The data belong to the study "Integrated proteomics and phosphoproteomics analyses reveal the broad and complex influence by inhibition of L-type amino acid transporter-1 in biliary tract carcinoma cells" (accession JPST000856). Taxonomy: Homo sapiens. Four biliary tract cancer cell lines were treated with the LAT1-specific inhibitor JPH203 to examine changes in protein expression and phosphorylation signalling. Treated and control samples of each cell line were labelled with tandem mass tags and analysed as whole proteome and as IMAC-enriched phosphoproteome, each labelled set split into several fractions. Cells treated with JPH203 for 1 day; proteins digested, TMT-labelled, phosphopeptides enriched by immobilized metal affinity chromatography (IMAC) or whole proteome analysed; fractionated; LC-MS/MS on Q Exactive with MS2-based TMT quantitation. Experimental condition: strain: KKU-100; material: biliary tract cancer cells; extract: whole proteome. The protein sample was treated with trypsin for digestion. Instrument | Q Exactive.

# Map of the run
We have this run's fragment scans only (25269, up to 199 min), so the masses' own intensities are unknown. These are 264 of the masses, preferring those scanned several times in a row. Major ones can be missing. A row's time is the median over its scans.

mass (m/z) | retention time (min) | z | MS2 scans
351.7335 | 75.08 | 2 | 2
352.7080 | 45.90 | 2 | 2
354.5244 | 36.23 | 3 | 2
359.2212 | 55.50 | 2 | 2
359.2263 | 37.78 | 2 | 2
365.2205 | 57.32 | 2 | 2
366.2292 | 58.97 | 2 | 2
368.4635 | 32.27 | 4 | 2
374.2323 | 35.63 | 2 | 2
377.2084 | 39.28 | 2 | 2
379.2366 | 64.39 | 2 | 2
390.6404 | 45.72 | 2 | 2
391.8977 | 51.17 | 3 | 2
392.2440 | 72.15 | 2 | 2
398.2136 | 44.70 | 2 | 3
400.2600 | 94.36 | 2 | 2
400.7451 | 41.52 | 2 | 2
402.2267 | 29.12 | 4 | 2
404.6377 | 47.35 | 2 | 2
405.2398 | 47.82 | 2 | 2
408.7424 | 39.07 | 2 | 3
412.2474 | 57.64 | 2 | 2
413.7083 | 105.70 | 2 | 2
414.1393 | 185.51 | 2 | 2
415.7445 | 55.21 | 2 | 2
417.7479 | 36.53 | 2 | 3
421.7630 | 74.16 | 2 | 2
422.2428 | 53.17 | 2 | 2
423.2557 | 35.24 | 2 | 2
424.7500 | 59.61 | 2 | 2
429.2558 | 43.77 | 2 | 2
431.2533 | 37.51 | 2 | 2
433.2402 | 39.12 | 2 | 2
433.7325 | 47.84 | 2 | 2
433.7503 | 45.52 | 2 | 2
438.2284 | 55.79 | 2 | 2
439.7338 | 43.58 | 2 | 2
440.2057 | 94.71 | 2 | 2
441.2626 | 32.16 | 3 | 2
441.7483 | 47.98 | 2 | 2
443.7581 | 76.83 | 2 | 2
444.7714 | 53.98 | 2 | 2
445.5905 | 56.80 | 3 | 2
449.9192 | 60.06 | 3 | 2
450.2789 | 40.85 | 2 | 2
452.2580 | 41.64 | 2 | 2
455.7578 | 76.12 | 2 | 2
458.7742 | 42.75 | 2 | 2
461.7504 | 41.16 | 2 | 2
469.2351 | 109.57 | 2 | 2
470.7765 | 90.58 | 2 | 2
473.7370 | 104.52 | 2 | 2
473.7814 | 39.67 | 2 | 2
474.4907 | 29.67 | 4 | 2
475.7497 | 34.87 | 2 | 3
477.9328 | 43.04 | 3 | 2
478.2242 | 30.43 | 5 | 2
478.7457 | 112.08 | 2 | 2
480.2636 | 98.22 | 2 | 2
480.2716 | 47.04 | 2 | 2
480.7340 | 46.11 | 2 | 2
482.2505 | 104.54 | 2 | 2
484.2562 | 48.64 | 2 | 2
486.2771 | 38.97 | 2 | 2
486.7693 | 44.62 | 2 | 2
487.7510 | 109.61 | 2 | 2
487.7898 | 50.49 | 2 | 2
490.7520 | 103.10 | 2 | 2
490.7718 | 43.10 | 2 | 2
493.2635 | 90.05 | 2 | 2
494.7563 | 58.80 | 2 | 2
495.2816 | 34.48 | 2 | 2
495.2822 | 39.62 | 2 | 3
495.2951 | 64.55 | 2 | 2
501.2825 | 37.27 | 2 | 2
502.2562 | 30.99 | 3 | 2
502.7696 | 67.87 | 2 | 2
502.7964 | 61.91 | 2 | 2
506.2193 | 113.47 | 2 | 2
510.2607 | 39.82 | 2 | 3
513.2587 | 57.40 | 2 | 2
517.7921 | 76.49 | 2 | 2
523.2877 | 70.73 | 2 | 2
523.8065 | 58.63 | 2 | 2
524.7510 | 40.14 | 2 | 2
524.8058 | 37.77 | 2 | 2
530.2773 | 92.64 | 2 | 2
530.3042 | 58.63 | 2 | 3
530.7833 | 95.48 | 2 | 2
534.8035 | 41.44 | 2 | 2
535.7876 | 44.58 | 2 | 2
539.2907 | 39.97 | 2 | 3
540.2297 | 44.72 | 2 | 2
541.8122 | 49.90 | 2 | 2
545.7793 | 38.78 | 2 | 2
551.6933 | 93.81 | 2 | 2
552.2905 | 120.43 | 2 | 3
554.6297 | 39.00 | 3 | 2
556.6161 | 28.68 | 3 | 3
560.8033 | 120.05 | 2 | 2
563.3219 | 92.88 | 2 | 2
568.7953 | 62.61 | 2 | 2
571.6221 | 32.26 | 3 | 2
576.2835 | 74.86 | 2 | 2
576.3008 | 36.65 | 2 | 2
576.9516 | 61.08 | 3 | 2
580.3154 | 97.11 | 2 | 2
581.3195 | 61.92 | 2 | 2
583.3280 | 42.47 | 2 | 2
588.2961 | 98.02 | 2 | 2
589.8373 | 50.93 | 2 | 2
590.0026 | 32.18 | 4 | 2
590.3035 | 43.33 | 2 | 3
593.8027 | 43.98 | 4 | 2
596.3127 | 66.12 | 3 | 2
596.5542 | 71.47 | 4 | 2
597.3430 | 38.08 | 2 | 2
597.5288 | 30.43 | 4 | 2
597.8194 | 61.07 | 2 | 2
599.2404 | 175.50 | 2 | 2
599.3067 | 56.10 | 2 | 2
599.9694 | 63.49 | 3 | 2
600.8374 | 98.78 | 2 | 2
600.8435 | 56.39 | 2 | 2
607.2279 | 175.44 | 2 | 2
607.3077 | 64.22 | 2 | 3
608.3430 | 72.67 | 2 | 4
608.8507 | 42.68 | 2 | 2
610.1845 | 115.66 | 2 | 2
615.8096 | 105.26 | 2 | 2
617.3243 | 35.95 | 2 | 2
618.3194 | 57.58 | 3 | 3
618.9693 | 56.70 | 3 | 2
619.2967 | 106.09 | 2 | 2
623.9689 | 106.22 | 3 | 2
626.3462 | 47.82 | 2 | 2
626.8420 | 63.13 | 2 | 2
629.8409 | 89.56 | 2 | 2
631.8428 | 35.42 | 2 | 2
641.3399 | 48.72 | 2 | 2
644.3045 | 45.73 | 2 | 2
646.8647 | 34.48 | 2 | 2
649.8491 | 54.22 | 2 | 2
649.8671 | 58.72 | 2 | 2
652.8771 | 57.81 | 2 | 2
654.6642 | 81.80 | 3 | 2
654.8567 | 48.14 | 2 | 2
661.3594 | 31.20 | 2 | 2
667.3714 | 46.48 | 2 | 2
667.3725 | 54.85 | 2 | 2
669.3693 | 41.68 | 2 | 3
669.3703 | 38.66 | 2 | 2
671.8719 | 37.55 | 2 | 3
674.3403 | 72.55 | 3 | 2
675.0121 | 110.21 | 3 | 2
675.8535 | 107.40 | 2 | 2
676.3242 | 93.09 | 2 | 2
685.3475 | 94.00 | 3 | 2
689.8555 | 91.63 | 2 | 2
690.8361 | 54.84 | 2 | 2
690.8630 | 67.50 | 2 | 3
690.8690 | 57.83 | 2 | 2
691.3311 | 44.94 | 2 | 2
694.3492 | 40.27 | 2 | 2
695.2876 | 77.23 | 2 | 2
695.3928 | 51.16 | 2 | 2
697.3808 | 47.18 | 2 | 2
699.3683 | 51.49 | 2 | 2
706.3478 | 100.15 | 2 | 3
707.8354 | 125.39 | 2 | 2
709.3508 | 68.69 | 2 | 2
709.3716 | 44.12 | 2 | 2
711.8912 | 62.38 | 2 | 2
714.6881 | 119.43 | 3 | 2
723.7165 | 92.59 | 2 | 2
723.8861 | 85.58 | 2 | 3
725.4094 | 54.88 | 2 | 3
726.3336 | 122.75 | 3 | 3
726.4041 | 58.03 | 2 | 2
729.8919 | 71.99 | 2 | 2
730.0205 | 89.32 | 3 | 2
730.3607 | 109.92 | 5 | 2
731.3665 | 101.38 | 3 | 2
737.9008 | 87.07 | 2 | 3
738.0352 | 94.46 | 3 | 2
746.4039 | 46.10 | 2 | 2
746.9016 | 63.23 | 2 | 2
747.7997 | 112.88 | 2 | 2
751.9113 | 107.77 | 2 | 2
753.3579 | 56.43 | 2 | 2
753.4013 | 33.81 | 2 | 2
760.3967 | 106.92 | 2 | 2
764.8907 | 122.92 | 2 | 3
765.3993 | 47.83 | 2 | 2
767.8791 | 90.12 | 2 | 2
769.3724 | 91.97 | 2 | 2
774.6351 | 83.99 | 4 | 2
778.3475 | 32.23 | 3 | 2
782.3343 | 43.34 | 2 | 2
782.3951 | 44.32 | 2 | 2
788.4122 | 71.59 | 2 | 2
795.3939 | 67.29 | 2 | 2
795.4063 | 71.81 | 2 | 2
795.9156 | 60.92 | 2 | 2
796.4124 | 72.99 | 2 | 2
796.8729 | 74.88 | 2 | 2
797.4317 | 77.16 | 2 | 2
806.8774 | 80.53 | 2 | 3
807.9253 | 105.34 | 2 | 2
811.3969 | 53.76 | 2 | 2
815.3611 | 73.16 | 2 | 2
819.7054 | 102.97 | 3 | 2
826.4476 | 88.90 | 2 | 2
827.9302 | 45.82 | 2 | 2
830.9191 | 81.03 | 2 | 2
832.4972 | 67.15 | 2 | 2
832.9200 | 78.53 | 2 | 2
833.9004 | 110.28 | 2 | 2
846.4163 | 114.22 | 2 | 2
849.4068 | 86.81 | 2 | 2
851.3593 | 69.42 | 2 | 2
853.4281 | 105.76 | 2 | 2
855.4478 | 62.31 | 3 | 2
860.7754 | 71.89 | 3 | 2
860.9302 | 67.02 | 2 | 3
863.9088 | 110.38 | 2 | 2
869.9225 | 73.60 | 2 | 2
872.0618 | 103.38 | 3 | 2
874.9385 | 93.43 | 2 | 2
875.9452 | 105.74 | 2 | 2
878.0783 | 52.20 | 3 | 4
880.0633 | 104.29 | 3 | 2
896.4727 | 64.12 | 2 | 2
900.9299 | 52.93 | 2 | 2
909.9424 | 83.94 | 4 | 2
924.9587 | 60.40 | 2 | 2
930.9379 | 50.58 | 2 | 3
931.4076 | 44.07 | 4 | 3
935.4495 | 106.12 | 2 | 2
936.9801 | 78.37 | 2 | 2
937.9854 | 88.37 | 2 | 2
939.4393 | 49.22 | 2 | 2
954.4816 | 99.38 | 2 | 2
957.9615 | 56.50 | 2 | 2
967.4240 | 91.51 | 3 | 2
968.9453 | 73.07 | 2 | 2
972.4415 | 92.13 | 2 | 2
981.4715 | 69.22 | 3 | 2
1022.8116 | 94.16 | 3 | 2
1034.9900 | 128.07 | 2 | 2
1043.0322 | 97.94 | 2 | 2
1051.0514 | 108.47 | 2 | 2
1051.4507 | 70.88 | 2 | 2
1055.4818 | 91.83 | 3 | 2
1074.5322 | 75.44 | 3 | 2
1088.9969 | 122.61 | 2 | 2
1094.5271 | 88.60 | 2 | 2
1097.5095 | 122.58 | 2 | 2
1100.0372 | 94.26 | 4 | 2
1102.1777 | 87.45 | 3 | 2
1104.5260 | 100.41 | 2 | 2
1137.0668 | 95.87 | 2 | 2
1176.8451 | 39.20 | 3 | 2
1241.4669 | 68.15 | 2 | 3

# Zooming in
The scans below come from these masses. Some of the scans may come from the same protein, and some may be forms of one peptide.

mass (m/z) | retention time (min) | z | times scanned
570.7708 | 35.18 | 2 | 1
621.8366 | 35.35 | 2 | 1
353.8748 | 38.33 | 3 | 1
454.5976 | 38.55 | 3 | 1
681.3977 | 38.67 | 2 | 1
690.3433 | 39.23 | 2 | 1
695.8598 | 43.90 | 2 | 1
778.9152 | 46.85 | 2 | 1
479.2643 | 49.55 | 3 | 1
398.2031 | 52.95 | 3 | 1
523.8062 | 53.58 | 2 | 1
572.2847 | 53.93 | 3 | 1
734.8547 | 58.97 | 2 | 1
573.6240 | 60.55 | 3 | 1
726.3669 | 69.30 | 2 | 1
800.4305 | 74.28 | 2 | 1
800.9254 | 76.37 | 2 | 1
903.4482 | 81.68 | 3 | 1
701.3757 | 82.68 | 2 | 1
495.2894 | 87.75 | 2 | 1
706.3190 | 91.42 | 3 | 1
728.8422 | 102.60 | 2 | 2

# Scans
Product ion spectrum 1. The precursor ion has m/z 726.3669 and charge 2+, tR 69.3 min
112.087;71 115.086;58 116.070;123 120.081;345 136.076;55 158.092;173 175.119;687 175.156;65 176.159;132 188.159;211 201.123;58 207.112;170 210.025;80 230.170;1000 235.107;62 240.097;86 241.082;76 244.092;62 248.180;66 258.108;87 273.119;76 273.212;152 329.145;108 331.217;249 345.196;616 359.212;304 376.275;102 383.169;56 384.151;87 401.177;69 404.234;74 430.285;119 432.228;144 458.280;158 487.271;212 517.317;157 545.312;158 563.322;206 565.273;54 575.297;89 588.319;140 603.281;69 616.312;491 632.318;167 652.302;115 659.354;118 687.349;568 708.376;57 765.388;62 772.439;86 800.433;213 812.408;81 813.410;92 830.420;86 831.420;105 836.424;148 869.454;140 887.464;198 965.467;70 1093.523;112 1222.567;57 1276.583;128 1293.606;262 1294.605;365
Shortlist: {"[TMT6plex]-EQEAISFQDR": 0.99}
Peak identities: y1 +R = 175.12, y4 +FQD = 565.27, y5 +S = 652.30, y6 +I = 765.39, y7 +A = 836.42, y8 +E = 965.47, y9 +Q = 1093.52, b1 +[TMT6plex]-E = 359.21, b2 +Q = 487.27, b3 +E = 616.31, b4 +A = 687.35, b5 +I = 800.43, b6 +S = 887.46, y1-NH3 = 158.09, y2-NH3 = 273.12, y3-NH3 = 401.18, b6-H2O = 869.45, a1 = 331.22, a3 = 588.32, a4 = 659.35, a5 = 772.44, internal IS = 201.12, internal SF-CO = 207.11, internal SF = 235.11, internal QE-H2O = 240.10, internal QD = 244.09, internal QE = 258.11, internal QEA = 329.15, immonium R-NH3 = 112.09, immonium F = 120.08, cleaved tag = 230.17

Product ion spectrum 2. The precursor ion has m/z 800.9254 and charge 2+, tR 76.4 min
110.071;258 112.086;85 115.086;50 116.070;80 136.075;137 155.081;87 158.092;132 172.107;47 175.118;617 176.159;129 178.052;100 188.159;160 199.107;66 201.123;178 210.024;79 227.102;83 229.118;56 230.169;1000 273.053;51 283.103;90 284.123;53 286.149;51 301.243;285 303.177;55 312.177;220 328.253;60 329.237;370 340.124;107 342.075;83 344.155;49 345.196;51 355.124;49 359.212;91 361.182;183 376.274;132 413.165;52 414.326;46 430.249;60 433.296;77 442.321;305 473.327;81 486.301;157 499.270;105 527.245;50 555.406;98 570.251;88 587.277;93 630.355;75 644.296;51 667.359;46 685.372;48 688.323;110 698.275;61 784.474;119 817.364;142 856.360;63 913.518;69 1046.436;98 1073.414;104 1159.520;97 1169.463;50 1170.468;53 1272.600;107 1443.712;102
Shortlist: {"[TMT6plex]-VLIGGDETPEGQ[Deamidated]R": 0.60}
Peak identities: y1 +R = 175.12, y3 +GQ[Deamidated] = 361.18, y5 +PE = 587.28, y6 +T = 688.32, y7 +E = 817.36, y10 +GGD = 1046.44, y11 +I = 1159.52, y12 +L = 1272.60, b1 +[TMT6plex]-V = 329.24, b2 +L = 442.32, b3 +I = 555.41, b6 +GGD = 784.47, b7 +E = 913.52, y1-NH3 = 158.09, y2-H2O = 286.15, y3-NH3 = 344.16, y5-NH3 = 570.25, a1 = 301.24, a2 = 414.33, internal PEG = 284.12, internal PEGQ[Deamidated] = 413.17, immonium R-NH3 = 112.09, cleaved tag = 230.17

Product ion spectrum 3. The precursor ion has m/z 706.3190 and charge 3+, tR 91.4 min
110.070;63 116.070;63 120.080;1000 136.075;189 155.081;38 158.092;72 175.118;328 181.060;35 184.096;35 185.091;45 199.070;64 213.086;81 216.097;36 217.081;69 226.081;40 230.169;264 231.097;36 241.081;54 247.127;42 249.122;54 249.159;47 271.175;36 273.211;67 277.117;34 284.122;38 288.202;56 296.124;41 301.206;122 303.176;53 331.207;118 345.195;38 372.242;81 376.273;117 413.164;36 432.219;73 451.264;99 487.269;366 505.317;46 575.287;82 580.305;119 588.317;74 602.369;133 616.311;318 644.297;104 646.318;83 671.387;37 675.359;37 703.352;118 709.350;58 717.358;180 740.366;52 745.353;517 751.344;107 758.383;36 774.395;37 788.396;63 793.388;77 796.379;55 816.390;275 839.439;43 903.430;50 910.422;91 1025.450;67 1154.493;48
Shortlist: {"[TMT6plex]-AADEEAFEDNSEEYIR": 0.99}
Peak identities: y1 +R = 175.12, y2 +I = 288.20, y3 +Y = 451.26, y4 +E = 580.31, y5 +E = 709.35, y6 +S = 796.38, y7 +N = 910.42, y8 +D = 1025.45, y9 +E = 1154.49, b1 +[TMT6plex]-A = 301.21, b2 +A = 372.24, b3 +D = 487.27, b4 +E = 616.31, b5 +E = 745.35, b6 +A = 816.39, y1-NH3 = 158.09, y2-NH3 = 271.18, a1 = 273.21, a4 = 588.32, a5 = 717.36, a6 = 788.40, internal SE-H2O = 199.07, internal SE = 217.08, internal FE-CO = 249.12, internal FE = 277.12, immonium F = 120.08, immonium Y = 136.08, cleaved tag = 230.17
Likely interfering peptide: [TMT6plex]-GGGSSQAETELLIPDEAGR, 3+, precursor 706.03. Ions: y3 = 303.18, y4 = 432.22, y6 = 644.30, b6 = 703.35, b7 = 774.40, b8 = 903.43

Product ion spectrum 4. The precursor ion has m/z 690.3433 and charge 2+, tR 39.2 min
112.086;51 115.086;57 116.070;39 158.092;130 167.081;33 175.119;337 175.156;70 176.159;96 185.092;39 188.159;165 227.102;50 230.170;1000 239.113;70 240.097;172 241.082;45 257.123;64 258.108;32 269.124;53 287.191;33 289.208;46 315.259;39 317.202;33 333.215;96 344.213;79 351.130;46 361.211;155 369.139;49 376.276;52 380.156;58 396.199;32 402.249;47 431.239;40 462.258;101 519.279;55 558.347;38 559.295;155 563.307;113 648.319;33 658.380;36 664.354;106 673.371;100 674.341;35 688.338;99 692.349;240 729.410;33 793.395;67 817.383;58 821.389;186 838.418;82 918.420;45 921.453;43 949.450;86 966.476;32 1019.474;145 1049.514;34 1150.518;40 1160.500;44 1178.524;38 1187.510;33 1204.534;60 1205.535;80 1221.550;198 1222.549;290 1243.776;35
Shortlist: {"[TMT6plex]-MTTEEQQQR": 0.99}
Peak identities: y1 +R = 175.12, y3 +QQ = 431.24, y4 +Q = 559.30, y5 +E = 688.34, y6 +E = 817.38, y7 +T = 918.42, y8 +T = 1019.47, b1 +[TMT6plex]-M = 361.21, b2 +T = 462.26, b3 +T = 563.31, b4 +E = 692.35, b5 +E = 821.39, b6 +Q = 949.45, y1-NH3 = 158.09, b4-H2O = 674.34, a1 = 333.22, a4 = 664.35, a5 = 793.40, a6 = 921.45, immonium R-NH3 = 112.09, cleaved tag = 230.17

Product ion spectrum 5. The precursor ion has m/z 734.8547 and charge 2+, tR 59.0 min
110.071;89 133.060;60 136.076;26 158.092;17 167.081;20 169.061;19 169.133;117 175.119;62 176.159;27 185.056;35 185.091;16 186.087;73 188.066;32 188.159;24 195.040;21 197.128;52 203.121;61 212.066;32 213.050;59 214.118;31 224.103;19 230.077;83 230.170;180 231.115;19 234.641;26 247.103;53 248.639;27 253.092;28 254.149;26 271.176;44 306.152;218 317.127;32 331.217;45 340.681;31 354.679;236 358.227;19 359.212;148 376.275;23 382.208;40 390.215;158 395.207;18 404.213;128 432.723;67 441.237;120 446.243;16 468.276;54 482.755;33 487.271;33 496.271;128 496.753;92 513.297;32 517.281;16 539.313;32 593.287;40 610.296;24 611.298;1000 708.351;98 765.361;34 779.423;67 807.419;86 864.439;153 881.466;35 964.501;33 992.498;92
Shortlist: {"[TMT6plex]-EHDPVGQMVNN": 0.99}
Peak identities: y1 +N = 133.06, y2 +N = 247.10, b1 +[TMT6plex]-E = 359.21, b2 +H = 496.27, b3 +D = 611.30, b4 +P = 708.35, b5 +V = 807.42, b5(2+) = 404.21, b6 +G = 864.44, b6(2+) = 432.72, b7 +Q = 992.50, b7(2+) = 496.75, y2-NH3 = 230.08, b3-H2O = 593.29, b5-H2O(2+) = 395.21, a1 = 331.22, a2 = 468.28, a5 = 779.42, a7 = 964.50, internal GQ-CO = 158.09, internal PV-CO = 169.13, internal GQ = 186.09, internal PV = 197.13, internal MV-CO = 203.12, internal VN = 214.12, internal MV = 231.12, internal HD = 253.09, internal PVG = 254.15, internal GQM = 317.13, internal PVGQ = 382.21, immonium H = 110.07, cleaved tag = 230.17

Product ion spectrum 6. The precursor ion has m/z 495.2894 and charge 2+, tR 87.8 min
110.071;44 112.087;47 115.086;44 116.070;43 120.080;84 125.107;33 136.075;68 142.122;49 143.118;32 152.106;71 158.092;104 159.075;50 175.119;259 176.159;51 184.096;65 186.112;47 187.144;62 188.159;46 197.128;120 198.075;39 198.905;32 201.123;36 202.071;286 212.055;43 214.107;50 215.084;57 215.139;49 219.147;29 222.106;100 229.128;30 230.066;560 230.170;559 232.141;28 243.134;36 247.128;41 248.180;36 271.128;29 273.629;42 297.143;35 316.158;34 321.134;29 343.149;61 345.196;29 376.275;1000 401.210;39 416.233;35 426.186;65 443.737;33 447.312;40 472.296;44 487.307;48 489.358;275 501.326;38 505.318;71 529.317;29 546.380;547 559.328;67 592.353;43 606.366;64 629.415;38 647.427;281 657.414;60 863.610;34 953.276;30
Shortlist: no peptide assigned

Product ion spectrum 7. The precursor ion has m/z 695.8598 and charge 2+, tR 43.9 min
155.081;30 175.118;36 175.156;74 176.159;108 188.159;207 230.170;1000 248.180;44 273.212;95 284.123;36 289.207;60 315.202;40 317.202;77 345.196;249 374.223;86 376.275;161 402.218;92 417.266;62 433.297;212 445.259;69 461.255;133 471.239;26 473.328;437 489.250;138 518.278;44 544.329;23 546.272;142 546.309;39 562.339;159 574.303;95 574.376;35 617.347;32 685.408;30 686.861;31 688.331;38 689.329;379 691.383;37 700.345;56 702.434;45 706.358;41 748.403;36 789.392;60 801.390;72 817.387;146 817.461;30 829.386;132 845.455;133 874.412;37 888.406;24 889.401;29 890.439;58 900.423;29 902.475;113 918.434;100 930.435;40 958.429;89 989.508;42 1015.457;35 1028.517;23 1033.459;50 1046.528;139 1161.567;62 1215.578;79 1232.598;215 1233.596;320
Shortlist: {"[TMT6plex]-DGSGPGEEGK[TMT6plex]": 0.90}
Peak identities: y1 +K[TMT6plex] = 376.28, y2 +G = 433.30, y3 +E = 562.34, y4 +E = 691.38, y5 +G = 748.40, y6 +P = 845.46, y7 +G = 902.48, y8 +S = 989.51, y9 +G = 1046.53, b1 +[TMT6plex]-D = 345.20, b2 +G = 402.22, b3 +S = 489.25, b4 +G = 546.27, b6 +PG = 700.35, b7 +E = 829.39, b8 +E = 958.43, b9 +G = 1015.46, y3-H2O = 544.33, y9-H2O = 1028.52, b3-H2O = 471.24, a1 = 317.20, a2 = 374.22, a3 = 461.26, a4 = 518.28, a7 = 801.39, a8 = 930.44, prec-H2O(2+) = 686.86, internal PGE = 284.12, cleaved tag = 230.17
Likely interfering peptide: [TMT6plex]-SGAEDQTPK[TMT6plex], 2+, precursor 695.88. Ions: b3 = 445.26, y2 = 473.33, b4 = 574.30, y3 = 574.38, b5 = 689.33, y4 = 702.43, b6 = 817.39, y5 = 817.46, b7 = 918.43

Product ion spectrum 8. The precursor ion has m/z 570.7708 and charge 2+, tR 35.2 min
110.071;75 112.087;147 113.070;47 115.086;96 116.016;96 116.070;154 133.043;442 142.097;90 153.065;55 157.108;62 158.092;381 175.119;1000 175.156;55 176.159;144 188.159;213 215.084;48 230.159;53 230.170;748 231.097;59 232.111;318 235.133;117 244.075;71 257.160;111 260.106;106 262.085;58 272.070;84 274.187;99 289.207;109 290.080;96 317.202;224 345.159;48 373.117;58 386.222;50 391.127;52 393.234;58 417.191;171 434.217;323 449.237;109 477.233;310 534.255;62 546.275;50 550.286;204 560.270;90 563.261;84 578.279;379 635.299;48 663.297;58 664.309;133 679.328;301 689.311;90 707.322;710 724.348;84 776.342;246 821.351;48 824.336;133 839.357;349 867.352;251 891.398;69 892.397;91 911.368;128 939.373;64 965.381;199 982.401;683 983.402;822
Shortlist: {"[TMT6plex]-SC[Carbamidomethyl]TEC[Carbamidomethyl]VR": 0.99}
Peak identities: y1 +R = 175.12, y2 +V = 274.19, y3 +C[Carbamidomethyl] = 434.22, y4 +E = 563.26, y5 +T = 664.31, y6 +C[Carbamidomethyl] = 824.34, b1 +[TMT6plex]-S = 317.20, b2 +C[Carbamidomethyl] = 477.23, b3 +T = 578.28, b4 +E = 707.32, b5 +C[Carbamidomethyl] = 867.35, y1-H2O = 157.11, y1-NH3 = 158.09, y2-NH3 = 257.16, y3-NH3 = 417.19, b3-H2O = 560.27, b4-H2O = 689.31, a1 = 289.21, a2 = 449.24, a3 = 550.29, a4 = 679.33, a5 = 839.36, internal TE = 231.10, internal C[Carbamidomethyl]V-CO = 232.11, internal C[Carbamidomethyl]T-H2O = 244.08, internal C[Carbamidomethyl]V = 260.11, internal C[Carbamidomethyl]T = 262.09, internal EC[Carbamidomethyl]-H2O = 272.07, internal EC[Carbamidomethyl] = 290.08, internal C[Carbamidomethyl]TE-H2O = 373.12, internal C[Carbamidomethyl]TE = 391.13, immonium R-NH3 = 112.09, immonium C(cam) = 133.04, cleaved tag = 230.17

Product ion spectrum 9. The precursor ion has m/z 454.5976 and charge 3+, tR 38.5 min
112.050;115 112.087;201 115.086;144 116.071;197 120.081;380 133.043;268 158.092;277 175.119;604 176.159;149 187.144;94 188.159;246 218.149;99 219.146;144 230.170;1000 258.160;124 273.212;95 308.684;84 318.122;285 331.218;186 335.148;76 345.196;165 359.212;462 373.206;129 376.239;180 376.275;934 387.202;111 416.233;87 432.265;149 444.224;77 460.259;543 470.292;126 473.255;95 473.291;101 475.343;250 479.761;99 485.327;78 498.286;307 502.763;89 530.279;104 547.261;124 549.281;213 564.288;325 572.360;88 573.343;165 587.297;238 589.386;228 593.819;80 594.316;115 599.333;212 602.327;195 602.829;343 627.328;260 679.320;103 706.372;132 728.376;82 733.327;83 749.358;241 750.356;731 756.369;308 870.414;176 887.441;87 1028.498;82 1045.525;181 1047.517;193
Shortlist: {"[TMT6plex]-EREENVK[TMT6plex]": 0.99}
Peak identities: y1 +K[TMT6plex] = 376.28, y2 +V = 475.34, y3 +N = 589.39, b1 +[TMT6plex]-E = 359.21, b2(2+) +R = 258.16, b4(2+) +EE = 387.20, b5 +N = 887.44, b5(2+) = 444.22, y3-NH3 = 572.36, b2-NH3 = 498.29, b3-NH3 = 627.33, b4-NH3 = 756.37, b5-NH3 = 870.41, a1 = 331.22, immonium R-NH3 = 112.09, cleaved tag = 230.17

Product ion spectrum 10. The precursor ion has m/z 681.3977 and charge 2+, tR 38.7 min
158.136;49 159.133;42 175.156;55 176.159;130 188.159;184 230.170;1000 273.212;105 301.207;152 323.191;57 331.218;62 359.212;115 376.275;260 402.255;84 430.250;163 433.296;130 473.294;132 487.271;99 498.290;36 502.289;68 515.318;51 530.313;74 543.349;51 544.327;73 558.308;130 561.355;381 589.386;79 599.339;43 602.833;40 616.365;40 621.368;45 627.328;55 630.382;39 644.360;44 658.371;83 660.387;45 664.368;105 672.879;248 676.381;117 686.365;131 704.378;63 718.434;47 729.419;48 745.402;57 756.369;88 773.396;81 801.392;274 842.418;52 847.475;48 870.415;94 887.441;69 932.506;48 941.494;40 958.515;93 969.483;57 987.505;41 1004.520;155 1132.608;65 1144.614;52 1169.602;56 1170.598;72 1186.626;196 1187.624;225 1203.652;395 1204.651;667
Same neutral mass as scan 9, at another charge and at about the same time. The peaks in common include that scan's b1, b5, y1 and y3.
Shortlist: {"[TMT6plex]-EREENVK[TMT6plex]": 0.90}
Peak identities: y1 +K[TMT6plex] = 376.28, y3 +NV = 589.39, y4 +E = 718.43, y5 +E = 847.48, y6(2+) +R = 502.29, b1 +[TMT6plex]-E = 359.21, b2 +R = 515.32, b3 +E = 644.36, b4 +E = 773.40, b5 +N = 887.44, b2-NH3 = 498.29, b3-NH3 = 627.33, b4-NH3 = 756.37, b5-NH3 = 870.42, b6-NH3 = 969.48, a1 = 331.22, a3 = 616.37, a4 = 745.40, prec-NH3(2+) = 672.88, cleaved tag = 230.17

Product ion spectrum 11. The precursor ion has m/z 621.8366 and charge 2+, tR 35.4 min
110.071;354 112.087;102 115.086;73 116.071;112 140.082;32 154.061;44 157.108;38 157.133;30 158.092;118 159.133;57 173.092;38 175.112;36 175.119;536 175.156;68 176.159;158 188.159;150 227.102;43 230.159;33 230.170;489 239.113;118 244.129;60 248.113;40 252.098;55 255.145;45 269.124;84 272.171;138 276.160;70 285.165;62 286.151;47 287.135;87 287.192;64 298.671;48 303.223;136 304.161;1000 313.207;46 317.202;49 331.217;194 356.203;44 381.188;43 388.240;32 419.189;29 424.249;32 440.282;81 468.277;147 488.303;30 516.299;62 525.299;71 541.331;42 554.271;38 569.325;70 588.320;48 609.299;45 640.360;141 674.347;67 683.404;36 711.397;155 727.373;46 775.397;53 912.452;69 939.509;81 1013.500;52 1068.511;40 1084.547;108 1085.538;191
Shortlist: {"[TMT6plex]-THTAAIDER": 0.99}
Peak identities: y1 +R = 175.12, y2 +E = 304.16, y3 +D = 419.19, y6 +AAI = 674.35, y7 +T = 775.40, y8 +H = 912.45, b1 +[TMT6plex]-T = 331.22, b2 +H = 468.28, b3 +T = 569.33, b4 +A = 640.36, b5 +A = 711.40, b5(2+) = 356.20, b7 +ID = 939.51, y1-H2O = 157.11, y1-NH3 = 158.09, y2-H2O = 286.15, y2-NH3 = 287.14, a1 = 303.22, a2 = 440.28, a3 = 541.33, a5 = 683.40, internal TA = 173.09, internal HT = 239.11, internal TAA = 244.13, internal HTAA = 381.19, immonium H = 110.07, immonium R-NH3 = 112.09, cleaved tag = 230.17

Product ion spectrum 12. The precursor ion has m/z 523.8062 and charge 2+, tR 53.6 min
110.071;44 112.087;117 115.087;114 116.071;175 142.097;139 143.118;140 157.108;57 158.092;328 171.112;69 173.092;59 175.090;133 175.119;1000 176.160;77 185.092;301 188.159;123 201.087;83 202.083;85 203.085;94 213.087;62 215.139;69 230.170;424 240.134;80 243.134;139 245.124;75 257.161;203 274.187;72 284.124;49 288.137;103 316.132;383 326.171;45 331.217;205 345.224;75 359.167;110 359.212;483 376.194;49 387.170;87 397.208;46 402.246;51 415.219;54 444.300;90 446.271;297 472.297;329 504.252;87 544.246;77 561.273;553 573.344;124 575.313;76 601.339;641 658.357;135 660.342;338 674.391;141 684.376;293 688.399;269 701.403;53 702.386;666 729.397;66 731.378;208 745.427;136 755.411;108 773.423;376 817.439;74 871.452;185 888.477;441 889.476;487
Shortlist: {"[TMT6plex]-ELEATVR": 0.55, "[TMT6plex]-ELETAVR": 0.30}
The peaks leave doubt about the order of one residue pair.
Peak identities (first sequence): y1 +R = 175.12, y2 +V = 274.19, y4 +AT = 446.27, y5 +E = 575.31, y6 +L = 688.40, b1 +[TMT6plex]-E = 359.21, b2 +L = 472.30, b3 +E = 601.34, b5 +AT = 773.42, y1-H2O = 157.11, y1-NH3 = 158.09, y2-NH3 = 257.16, b5-H2O = 755.41, a1 = 331.22, a2 = 444.30, a3 = 573.34, a5 = 745.43, internal LEAT = 415.22, immonium R-NH3 = 112.09, cleaved tag = 230.17

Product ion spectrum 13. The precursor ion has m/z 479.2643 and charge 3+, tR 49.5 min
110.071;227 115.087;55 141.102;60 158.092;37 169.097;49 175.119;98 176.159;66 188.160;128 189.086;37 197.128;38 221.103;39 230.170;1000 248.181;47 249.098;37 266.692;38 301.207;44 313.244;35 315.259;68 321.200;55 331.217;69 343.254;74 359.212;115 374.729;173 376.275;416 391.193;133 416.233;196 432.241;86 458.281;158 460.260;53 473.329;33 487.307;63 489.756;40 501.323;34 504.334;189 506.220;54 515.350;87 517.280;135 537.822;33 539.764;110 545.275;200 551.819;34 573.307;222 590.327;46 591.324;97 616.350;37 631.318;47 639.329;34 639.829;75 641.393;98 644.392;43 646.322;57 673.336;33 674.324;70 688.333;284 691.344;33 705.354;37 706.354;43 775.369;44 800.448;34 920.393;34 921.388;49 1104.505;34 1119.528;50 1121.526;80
Shortlist: {"[TMT6plex]-LDDDSERK[TMT6plex]": 0.99}
Peak identities: y1 +K[TMT6plex] = 376.28, y2(2+) +R = 266.69, y4(2+) +SE = 374.73, y5(2+) +D = 432.24, y6(2+) +D = 489.76, b1 +[TMT6plex]-L = 343.25, b2 +D = 458.28, b3 +D = 573.31, b4 +D = 688.33, b5 +S = 775.37, y2-NH3 = 515.35, y3-NH3 = 644.39, a1 = 315.26, cleaved tag = 230.17

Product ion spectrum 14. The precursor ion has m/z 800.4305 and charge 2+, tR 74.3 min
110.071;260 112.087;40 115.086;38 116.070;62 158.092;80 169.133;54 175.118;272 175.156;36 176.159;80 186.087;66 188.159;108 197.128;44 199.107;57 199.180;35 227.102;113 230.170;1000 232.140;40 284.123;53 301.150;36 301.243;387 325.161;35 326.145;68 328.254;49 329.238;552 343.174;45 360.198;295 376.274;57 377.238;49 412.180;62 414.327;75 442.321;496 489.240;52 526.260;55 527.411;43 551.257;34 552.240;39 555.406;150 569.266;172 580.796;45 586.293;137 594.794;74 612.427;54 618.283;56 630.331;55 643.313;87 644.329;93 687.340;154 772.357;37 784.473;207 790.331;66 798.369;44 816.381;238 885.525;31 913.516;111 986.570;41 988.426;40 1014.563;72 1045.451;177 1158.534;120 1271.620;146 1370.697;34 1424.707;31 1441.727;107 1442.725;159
Shortlist: {"[TMT6plex]-VLIGGDETPEGQR": 0.99}
Peak identities: y1 +R = 175.12, y3 +GQ = 360.20, y4 +E = 489.24, y5 +P = 586.29, y6 +T = 687.34, y7 +E = 816.38, y9 +GD = 988.43, y10 +G = 1045.45, y11 +I = 1158.53, y12 +L = 1271.62, b1 +[TMT6plex]-V = 329.24, b2 +L = 442.32, b3 +I = 555.41, b4 +G = 612.43, b6 +GD = 784.47, b7 +E = 913.52, b8 +T = 1014.56, y1-NH3 = 158.09, y3-NH3 = 343.17, y5-NH3 = 569.27, y7-H2O = 798.37, a1 = 301.24, a2 = 414.33, a3 = 527.41, a7 = 885.53, a8 = 986.57, internal GQ = 186.09, internal TP = 199.11, internal PE = 227.10, internal PEG = 284.12, internal PEGQ = 412.18, immonium R-NH3 = 112.09, cleaved tag = 230.17

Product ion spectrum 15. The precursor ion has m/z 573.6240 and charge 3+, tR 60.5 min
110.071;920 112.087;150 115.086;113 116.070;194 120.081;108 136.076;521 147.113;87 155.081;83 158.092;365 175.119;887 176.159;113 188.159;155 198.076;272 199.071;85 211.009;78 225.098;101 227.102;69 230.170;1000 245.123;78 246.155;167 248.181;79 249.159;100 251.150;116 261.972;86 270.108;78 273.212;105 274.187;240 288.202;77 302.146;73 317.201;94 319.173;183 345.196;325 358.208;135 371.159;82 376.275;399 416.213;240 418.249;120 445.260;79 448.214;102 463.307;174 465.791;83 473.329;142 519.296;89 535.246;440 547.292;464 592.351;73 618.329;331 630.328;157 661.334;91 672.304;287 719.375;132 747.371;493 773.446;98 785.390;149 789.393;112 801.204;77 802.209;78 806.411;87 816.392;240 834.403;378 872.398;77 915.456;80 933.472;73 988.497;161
Shortlist: {"[TMT6plex]-STEAESVLHSEGSR selected as M+1": 0.99}
Peak identities: y1 +R = 175.12, y3 +GS = 319.17, y4 +E = 448.21, y5 +S = 535.25, y6 +H = 672.30, y7 +L = 785.39, b1 +[TMT6plex]-S = 317.20, b2 +T = 418.25, b3 +E = 547.29, b4 +A = 618.33, b5 +E = 747.37, b6 +S = 834.40, b7 +V = 933.47, y1-NH3 = 158.09, y2-NH3 = 245.12, y3-NH3 = 302.15, b6-H2O = 816.39, b7-H2O = 915.46, a3 = 519.30, a5 = 719.38, a6 = 806.41, internal HS = 225.10, internal LH = 251.15, immonium H = 110.07, immonium R-NH3 = 112.09, cleaved tag = 230.17

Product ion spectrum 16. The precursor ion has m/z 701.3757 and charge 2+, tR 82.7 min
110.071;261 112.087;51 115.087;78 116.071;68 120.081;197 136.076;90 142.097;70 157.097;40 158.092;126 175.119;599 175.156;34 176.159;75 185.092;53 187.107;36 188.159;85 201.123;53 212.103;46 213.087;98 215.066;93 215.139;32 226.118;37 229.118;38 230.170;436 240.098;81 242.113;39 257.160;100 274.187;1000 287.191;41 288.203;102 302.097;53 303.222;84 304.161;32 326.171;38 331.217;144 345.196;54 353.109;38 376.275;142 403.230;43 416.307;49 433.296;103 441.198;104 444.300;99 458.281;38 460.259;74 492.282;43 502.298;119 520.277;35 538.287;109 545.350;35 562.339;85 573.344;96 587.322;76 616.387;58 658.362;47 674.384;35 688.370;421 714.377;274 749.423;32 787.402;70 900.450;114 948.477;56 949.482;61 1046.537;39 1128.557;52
Shortlist: {"[TMT6plex]-TLEDPDLN[Deamidated]VR": 0.99}
Peak identities: y1 +R = 175.12, y2 +V = 274.19, y4 +LN[Deamidated] = 502.30, y6 +PD = 714.38, b1 +[TMT6plex]-T = 331.22, b2 +L = 444.30, b3 +E = 573.34, b4 +D = 688.37, b6 +PD = 900.45, b8 +LN[Deamidated] = 1128.56, y1-NH3 = 158.09, y2-NH3 = 257.16, a1 = 303.22, a2 = 416.31, a3 = 545.35, internal DP-CO = 185.09, internal DL-CO = 201.12, internal DP = 213.09, internal DL = 229.12, internal PDL = 326.17, internal DPDL = 441.20, immonium R-NH3 = 112.09, cleaved tag = 230.17

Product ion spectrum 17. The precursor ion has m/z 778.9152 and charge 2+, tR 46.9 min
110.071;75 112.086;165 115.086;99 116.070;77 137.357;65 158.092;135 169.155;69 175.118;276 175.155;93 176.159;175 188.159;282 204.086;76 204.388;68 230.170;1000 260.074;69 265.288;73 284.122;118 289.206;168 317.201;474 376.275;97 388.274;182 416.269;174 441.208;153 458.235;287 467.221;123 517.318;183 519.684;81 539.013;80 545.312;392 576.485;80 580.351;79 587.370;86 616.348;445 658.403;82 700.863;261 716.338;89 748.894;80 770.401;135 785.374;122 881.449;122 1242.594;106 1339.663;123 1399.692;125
Shortlist: {"[TMT6plex]-SVEAPTERPGER": 0.85}
Peak identities: y1 +R = 175.12, y4 +PGE = 458.24, b1 +[TMT6plex]-S = 317.20, b2 +V = 416.27, b3 +E = 545.31, b4 +A = 616.35, y1-NH3 = 158.09, y4-NH3 = 441.21, a1 = 289.21, a2 = 388.27, a3 = 517.32, prec-NH3(2+) = 770.40, internal PGE = 284.12, immonium R-NH3 = 112.09, cleaved tag = 230.17

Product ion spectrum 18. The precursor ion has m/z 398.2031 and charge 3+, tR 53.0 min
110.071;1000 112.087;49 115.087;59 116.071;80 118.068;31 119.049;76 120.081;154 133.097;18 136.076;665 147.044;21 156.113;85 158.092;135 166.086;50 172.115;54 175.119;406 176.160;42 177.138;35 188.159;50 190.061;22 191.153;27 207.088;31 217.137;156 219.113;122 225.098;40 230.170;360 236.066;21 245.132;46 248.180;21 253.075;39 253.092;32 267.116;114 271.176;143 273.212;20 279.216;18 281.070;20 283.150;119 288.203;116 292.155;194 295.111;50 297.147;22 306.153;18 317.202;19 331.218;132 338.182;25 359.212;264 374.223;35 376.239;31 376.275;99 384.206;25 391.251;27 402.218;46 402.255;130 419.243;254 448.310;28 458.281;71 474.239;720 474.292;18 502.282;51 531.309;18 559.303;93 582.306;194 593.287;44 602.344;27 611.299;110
Shortlist: {"[TMT6plex]-EDHYMLR": 0.98}
Peak identities: y1 +R = 175.12, y2 +L = 288.20, y3 +M = 419.24, y4 +Y = 582.31, b1 +[TMT6plex]-E = 359.21, b2 +D = 474.24, b3 +H = 611.30, b3(2+) = 306.15, y1-NH3 = 158.09, y2-NH3 = 271.18, y3-NH3 = 402.22, b3-H2O = 593.29, b3-H2O(2+) = 297.15, a1 = 331.22, internal ML-CO = 217.14, internal DH-CO = 225.10, internal ML = 245.13, internal DH = 253.09, internal YM-CO = 267.12, internal YM = 295.11, immonium H = 110.07, immonium R-NH3 = 112.09, immonium Y = 136.08, cleaved tag = 230.17

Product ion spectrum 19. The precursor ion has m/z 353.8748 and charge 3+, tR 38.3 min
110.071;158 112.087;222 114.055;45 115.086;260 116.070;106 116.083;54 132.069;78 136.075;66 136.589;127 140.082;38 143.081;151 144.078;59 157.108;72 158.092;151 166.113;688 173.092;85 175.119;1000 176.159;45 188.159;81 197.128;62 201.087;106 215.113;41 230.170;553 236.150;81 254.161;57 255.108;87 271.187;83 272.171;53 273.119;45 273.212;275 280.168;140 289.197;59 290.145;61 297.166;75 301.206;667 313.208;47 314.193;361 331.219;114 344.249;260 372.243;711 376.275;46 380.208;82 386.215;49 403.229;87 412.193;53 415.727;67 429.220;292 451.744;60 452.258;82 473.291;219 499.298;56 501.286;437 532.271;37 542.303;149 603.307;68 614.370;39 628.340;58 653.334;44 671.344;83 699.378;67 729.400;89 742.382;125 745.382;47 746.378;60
Shortlist: {"[TMT6plex]-AAELDRR": 0.99}
Peak identities: y1 +R = 175.12, y2 +R = 331.22, y2(2+) = 166.11, y4(2+) +LD = 280.17, y6(2+) +AE = 380.21, b1 +[TMT6plex]-A = 301.21, b2 +A = 372.24, b3 +E = 501.29, b4 +L = 614.37, b5 +D = 729.40, y1-H2O = 157.11, y1-NH3 = 158.09, y2-H2O = 313.21, y2-NH3 = 314.19, y3-NH3 = 429.22, y3-NH3(2+) = 215.11, y4-NH3 = 542.30, y5-NH3 = 671.34, y6-NH3 = 742.38, a1 = 273.21, a2 = 344.25, a3 = 473.29, internal AE-CO = 173.09, internal AE = 201.09, immonium R-NH3 = 112.09, cleaved tag = 230.17

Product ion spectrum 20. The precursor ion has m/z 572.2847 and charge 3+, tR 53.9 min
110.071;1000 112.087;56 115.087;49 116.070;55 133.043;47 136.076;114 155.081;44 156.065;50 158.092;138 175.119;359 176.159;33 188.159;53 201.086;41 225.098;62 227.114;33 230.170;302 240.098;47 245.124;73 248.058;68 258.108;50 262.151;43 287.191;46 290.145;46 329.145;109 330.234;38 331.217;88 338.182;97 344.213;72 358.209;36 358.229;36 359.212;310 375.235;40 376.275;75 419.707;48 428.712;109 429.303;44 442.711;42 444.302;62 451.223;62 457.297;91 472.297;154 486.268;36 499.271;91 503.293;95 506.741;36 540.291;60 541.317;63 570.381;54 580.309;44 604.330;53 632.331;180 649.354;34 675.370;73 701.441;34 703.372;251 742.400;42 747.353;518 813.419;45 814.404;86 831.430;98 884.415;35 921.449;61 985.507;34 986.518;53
Shortlist: {"[TMT6plex]-EIC[Carbamidomethyl]DHQAEQLSR": 0.99}
Peak identities: y1 +R = 175.12, y2 +S = 262.15, y3 +L = 375.24, y4 +Q = 503.29, y6 +AE = 703.37, y7 +Q = 831.43, b1 +[TMT6plex]-E = 359.21, b2 +I = 472.30, b3 +C[Carbamidomethyl] = 632.33, b4 +D = 747.35, b5 +H = 884.42, b5(2+) = 442.71, b6(2+) +Q = 506.74, y1-NH3 = 158.09, y2-NH3 = 245.12, y3-NH3 = 358.21, y4-NH3 = 486.27, y7-H2O = 813.42, y7-NH3 = 814.40, a1 = 331.22, a2 = 444.30, a3 = 604.33, internal AE = 201.09, internal EQ-H2O = 240.10, internal EQ = 258.11, internal QAE = 329.15, immonium H = 110.07, immonium R-NH3 = 112.09, immonium C(cam) = 133.04, cleaved tag = 230.17

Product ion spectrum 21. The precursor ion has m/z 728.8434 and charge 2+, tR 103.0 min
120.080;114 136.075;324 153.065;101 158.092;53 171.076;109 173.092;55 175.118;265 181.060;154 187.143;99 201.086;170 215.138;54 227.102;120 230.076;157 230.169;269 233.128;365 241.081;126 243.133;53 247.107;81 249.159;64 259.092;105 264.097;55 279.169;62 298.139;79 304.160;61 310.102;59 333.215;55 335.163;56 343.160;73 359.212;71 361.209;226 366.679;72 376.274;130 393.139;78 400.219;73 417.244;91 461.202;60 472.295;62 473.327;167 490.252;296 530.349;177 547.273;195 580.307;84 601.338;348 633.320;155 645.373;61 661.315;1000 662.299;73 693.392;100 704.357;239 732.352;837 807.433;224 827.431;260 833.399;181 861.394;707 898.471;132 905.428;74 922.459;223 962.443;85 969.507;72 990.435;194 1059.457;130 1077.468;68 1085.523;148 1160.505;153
Shortlist: {"[TMT6plex]-MEGNAEESTLF": 0.99}
Peak identities: y2 +LF = 279.17, b1 +[TMT6plex]-M = 361.21, b2 +E = 490.25, b3 +G = 547.27, b4 +N = 661.32, b5 +A = 732.35, b6 +E = 861.39, b7 +E = 990.44, b8 +S = 1077.47, b8-H2O = 1059.46, b9-H2O = 1160.51, a1 = 333.22, a4 = 633.32, a5 = 704.36, a6 = 833.40, a7 = 962.44, immonium F = 120.08, cleaved tag = 230.17

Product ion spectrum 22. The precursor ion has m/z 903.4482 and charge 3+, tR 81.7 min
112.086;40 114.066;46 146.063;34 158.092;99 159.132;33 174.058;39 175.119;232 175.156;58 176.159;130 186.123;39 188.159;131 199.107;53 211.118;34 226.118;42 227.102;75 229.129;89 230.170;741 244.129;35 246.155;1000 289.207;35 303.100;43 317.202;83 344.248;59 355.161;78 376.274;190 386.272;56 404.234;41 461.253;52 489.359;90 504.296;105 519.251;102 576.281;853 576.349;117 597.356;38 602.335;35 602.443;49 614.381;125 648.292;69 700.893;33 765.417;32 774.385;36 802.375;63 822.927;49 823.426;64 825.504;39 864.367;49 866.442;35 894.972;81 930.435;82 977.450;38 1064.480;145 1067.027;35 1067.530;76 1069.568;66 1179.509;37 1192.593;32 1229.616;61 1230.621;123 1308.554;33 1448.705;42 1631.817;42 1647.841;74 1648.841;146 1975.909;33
Shortlist: {"[TMT6plex]-SSGDPEQIK[TMT6plex]EDSLSEESADAR": 0.99}
Peak identities: y1 +R = 175.12, y2 +A = 246.16, y5 +SAD = 519.25, y6 +E = 648.29, y8 +SE = 864.37, y9 +L = 977.45, y10 +S = 1064.48, y11 +D = 1179.51, y12 +E = 1308.55, y17(2+) = 1067.03, b1 +[TMT6plex]-S = 317.20, b2 +S = 404.23, b3 +G = 461.25, b4 +D = 576.28, b6 +PE = 802.38, b7 +Q = 930.44, b9(2+) +IK[TMT6plex] = 700.89, b10(2+) +E = 765.42, b11(2+) +D = 822.93, b12(2+) +S = 866.44, y1-NH3 = 158.09, y2-NH3 = 229.13, a1 = 289.21, a6 = 774.39, internal PE-CO = 199.11, internal PE = 227.10, internal PEQ = 355.16, internal K[TMT6plex]ED = 602.34, internal PEQIK[TMT6plex] = 825.50, immonium R-NH3 = 112.09, cleaved tag = 230.17, b11(2+) isotope = 823.43, y17(2+) isotope = 1067.53

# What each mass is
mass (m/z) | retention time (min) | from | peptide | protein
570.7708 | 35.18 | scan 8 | [TMT6plex]-SC[Carbamidomethyl]TEC[Carbamidomethyl]VR | ITGB4
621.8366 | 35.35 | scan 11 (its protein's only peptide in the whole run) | [TMT6plex]-THTAAIDER | NEK9 (rests on one peptide)
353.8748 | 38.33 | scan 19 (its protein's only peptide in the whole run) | [TMT6plex]-AAELDRR | SCAMP1 (rests on one peptide)
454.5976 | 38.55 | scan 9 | [TMT6plex]-EREENVK[TMT6plex] | CAND1 (or a close relative)
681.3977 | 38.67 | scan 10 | [TMT6plex]-EREENVK[TMT6plex] | CAND1 (or a close relative)
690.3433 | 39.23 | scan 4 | [TMT6plex]-MTTEEQQQR | IRF2BP1
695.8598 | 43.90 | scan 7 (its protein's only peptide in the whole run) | [TMT6plex]-DGSGPGEEGK[TMT6plex] | EXOC8 (rests on one peptide)
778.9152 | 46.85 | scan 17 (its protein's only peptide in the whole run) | [TMT6plex]-SVEAPTERPGER | GEMIN8 (rests on one peptide)
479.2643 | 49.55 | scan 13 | [TMT6plex]-LDDDSERK[TMT6plex] | CAND1
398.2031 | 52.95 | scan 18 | [TMT6plex]-EDHYMLR | ITGB4
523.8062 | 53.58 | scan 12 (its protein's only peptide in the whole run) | [TMT6plex]-ELEATVR (uncertain) | XIRP1, if the peptide is right (rests on one peptide)
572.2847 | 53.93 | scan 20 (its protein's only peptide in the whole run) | [TMT6plex]-EIC[Carbamidomethyl]DHQAEQLSR | SPECC1 (rests on one peptide)
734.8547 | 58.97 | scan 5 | [TMT6plex]-EHDPVGQMVNN | CSE1L
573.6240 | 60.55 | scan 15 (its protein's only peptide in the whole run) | [TMT6plex]-STEAESVLHSEGSR selected as M+1 | PEAK1 (rests on one peptide)
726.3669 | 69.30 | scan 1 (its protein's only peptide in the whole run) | [TMT6plex]-EQEAISFQDR | CCDC91 (rests on one peptide)
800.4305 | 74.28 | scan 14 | [TMT6plex]-VLIGGDETPEGQR | UGDH
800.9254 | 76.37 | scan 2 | [TMT6plex]-VLIGGDETPEGQ[Deamidated]R (uncertain) | UGDH, if the peptide is right
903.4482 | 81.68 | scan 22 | [TMT6plex]-SSGDPEQIK[TMT6plex]EDSLSEESADAR | RIOK2
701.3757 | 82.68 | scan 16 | [TMT6plex]-TLEDPDLN[Deamidated]VR | CAND1
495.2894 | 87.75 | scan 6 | unknown | -
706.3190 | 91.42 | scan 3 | [TMT6plex]-AADEEAFEDNSEEYIR | CSE1L
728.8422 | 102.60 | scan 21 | [TMT6plex]-MEGNAEESTLF | CLTC

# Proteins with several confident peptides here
- Scans 3 and 5: 2 peptides of Exportin-2 (CSE1L, P55060). These scans cover residues 356-371 and 913-923 of its 971 residues.
- Scans 8 and 18: 2 peptides of Integrin beta-4 (ITGB4, P16144). These scans cover residues 37-43 and 759-765 of its 1822 residues.
- Scans 9, 10, 13 and 16: 3 peptides of Cullin-associated NEDD8-dissociated protein 1 (CAND1, Q86VP6). These scans cover residues 41-48, 385-391 and 1014-1023 of its 1230 residues. 1 of the peptides could also come from a close relative.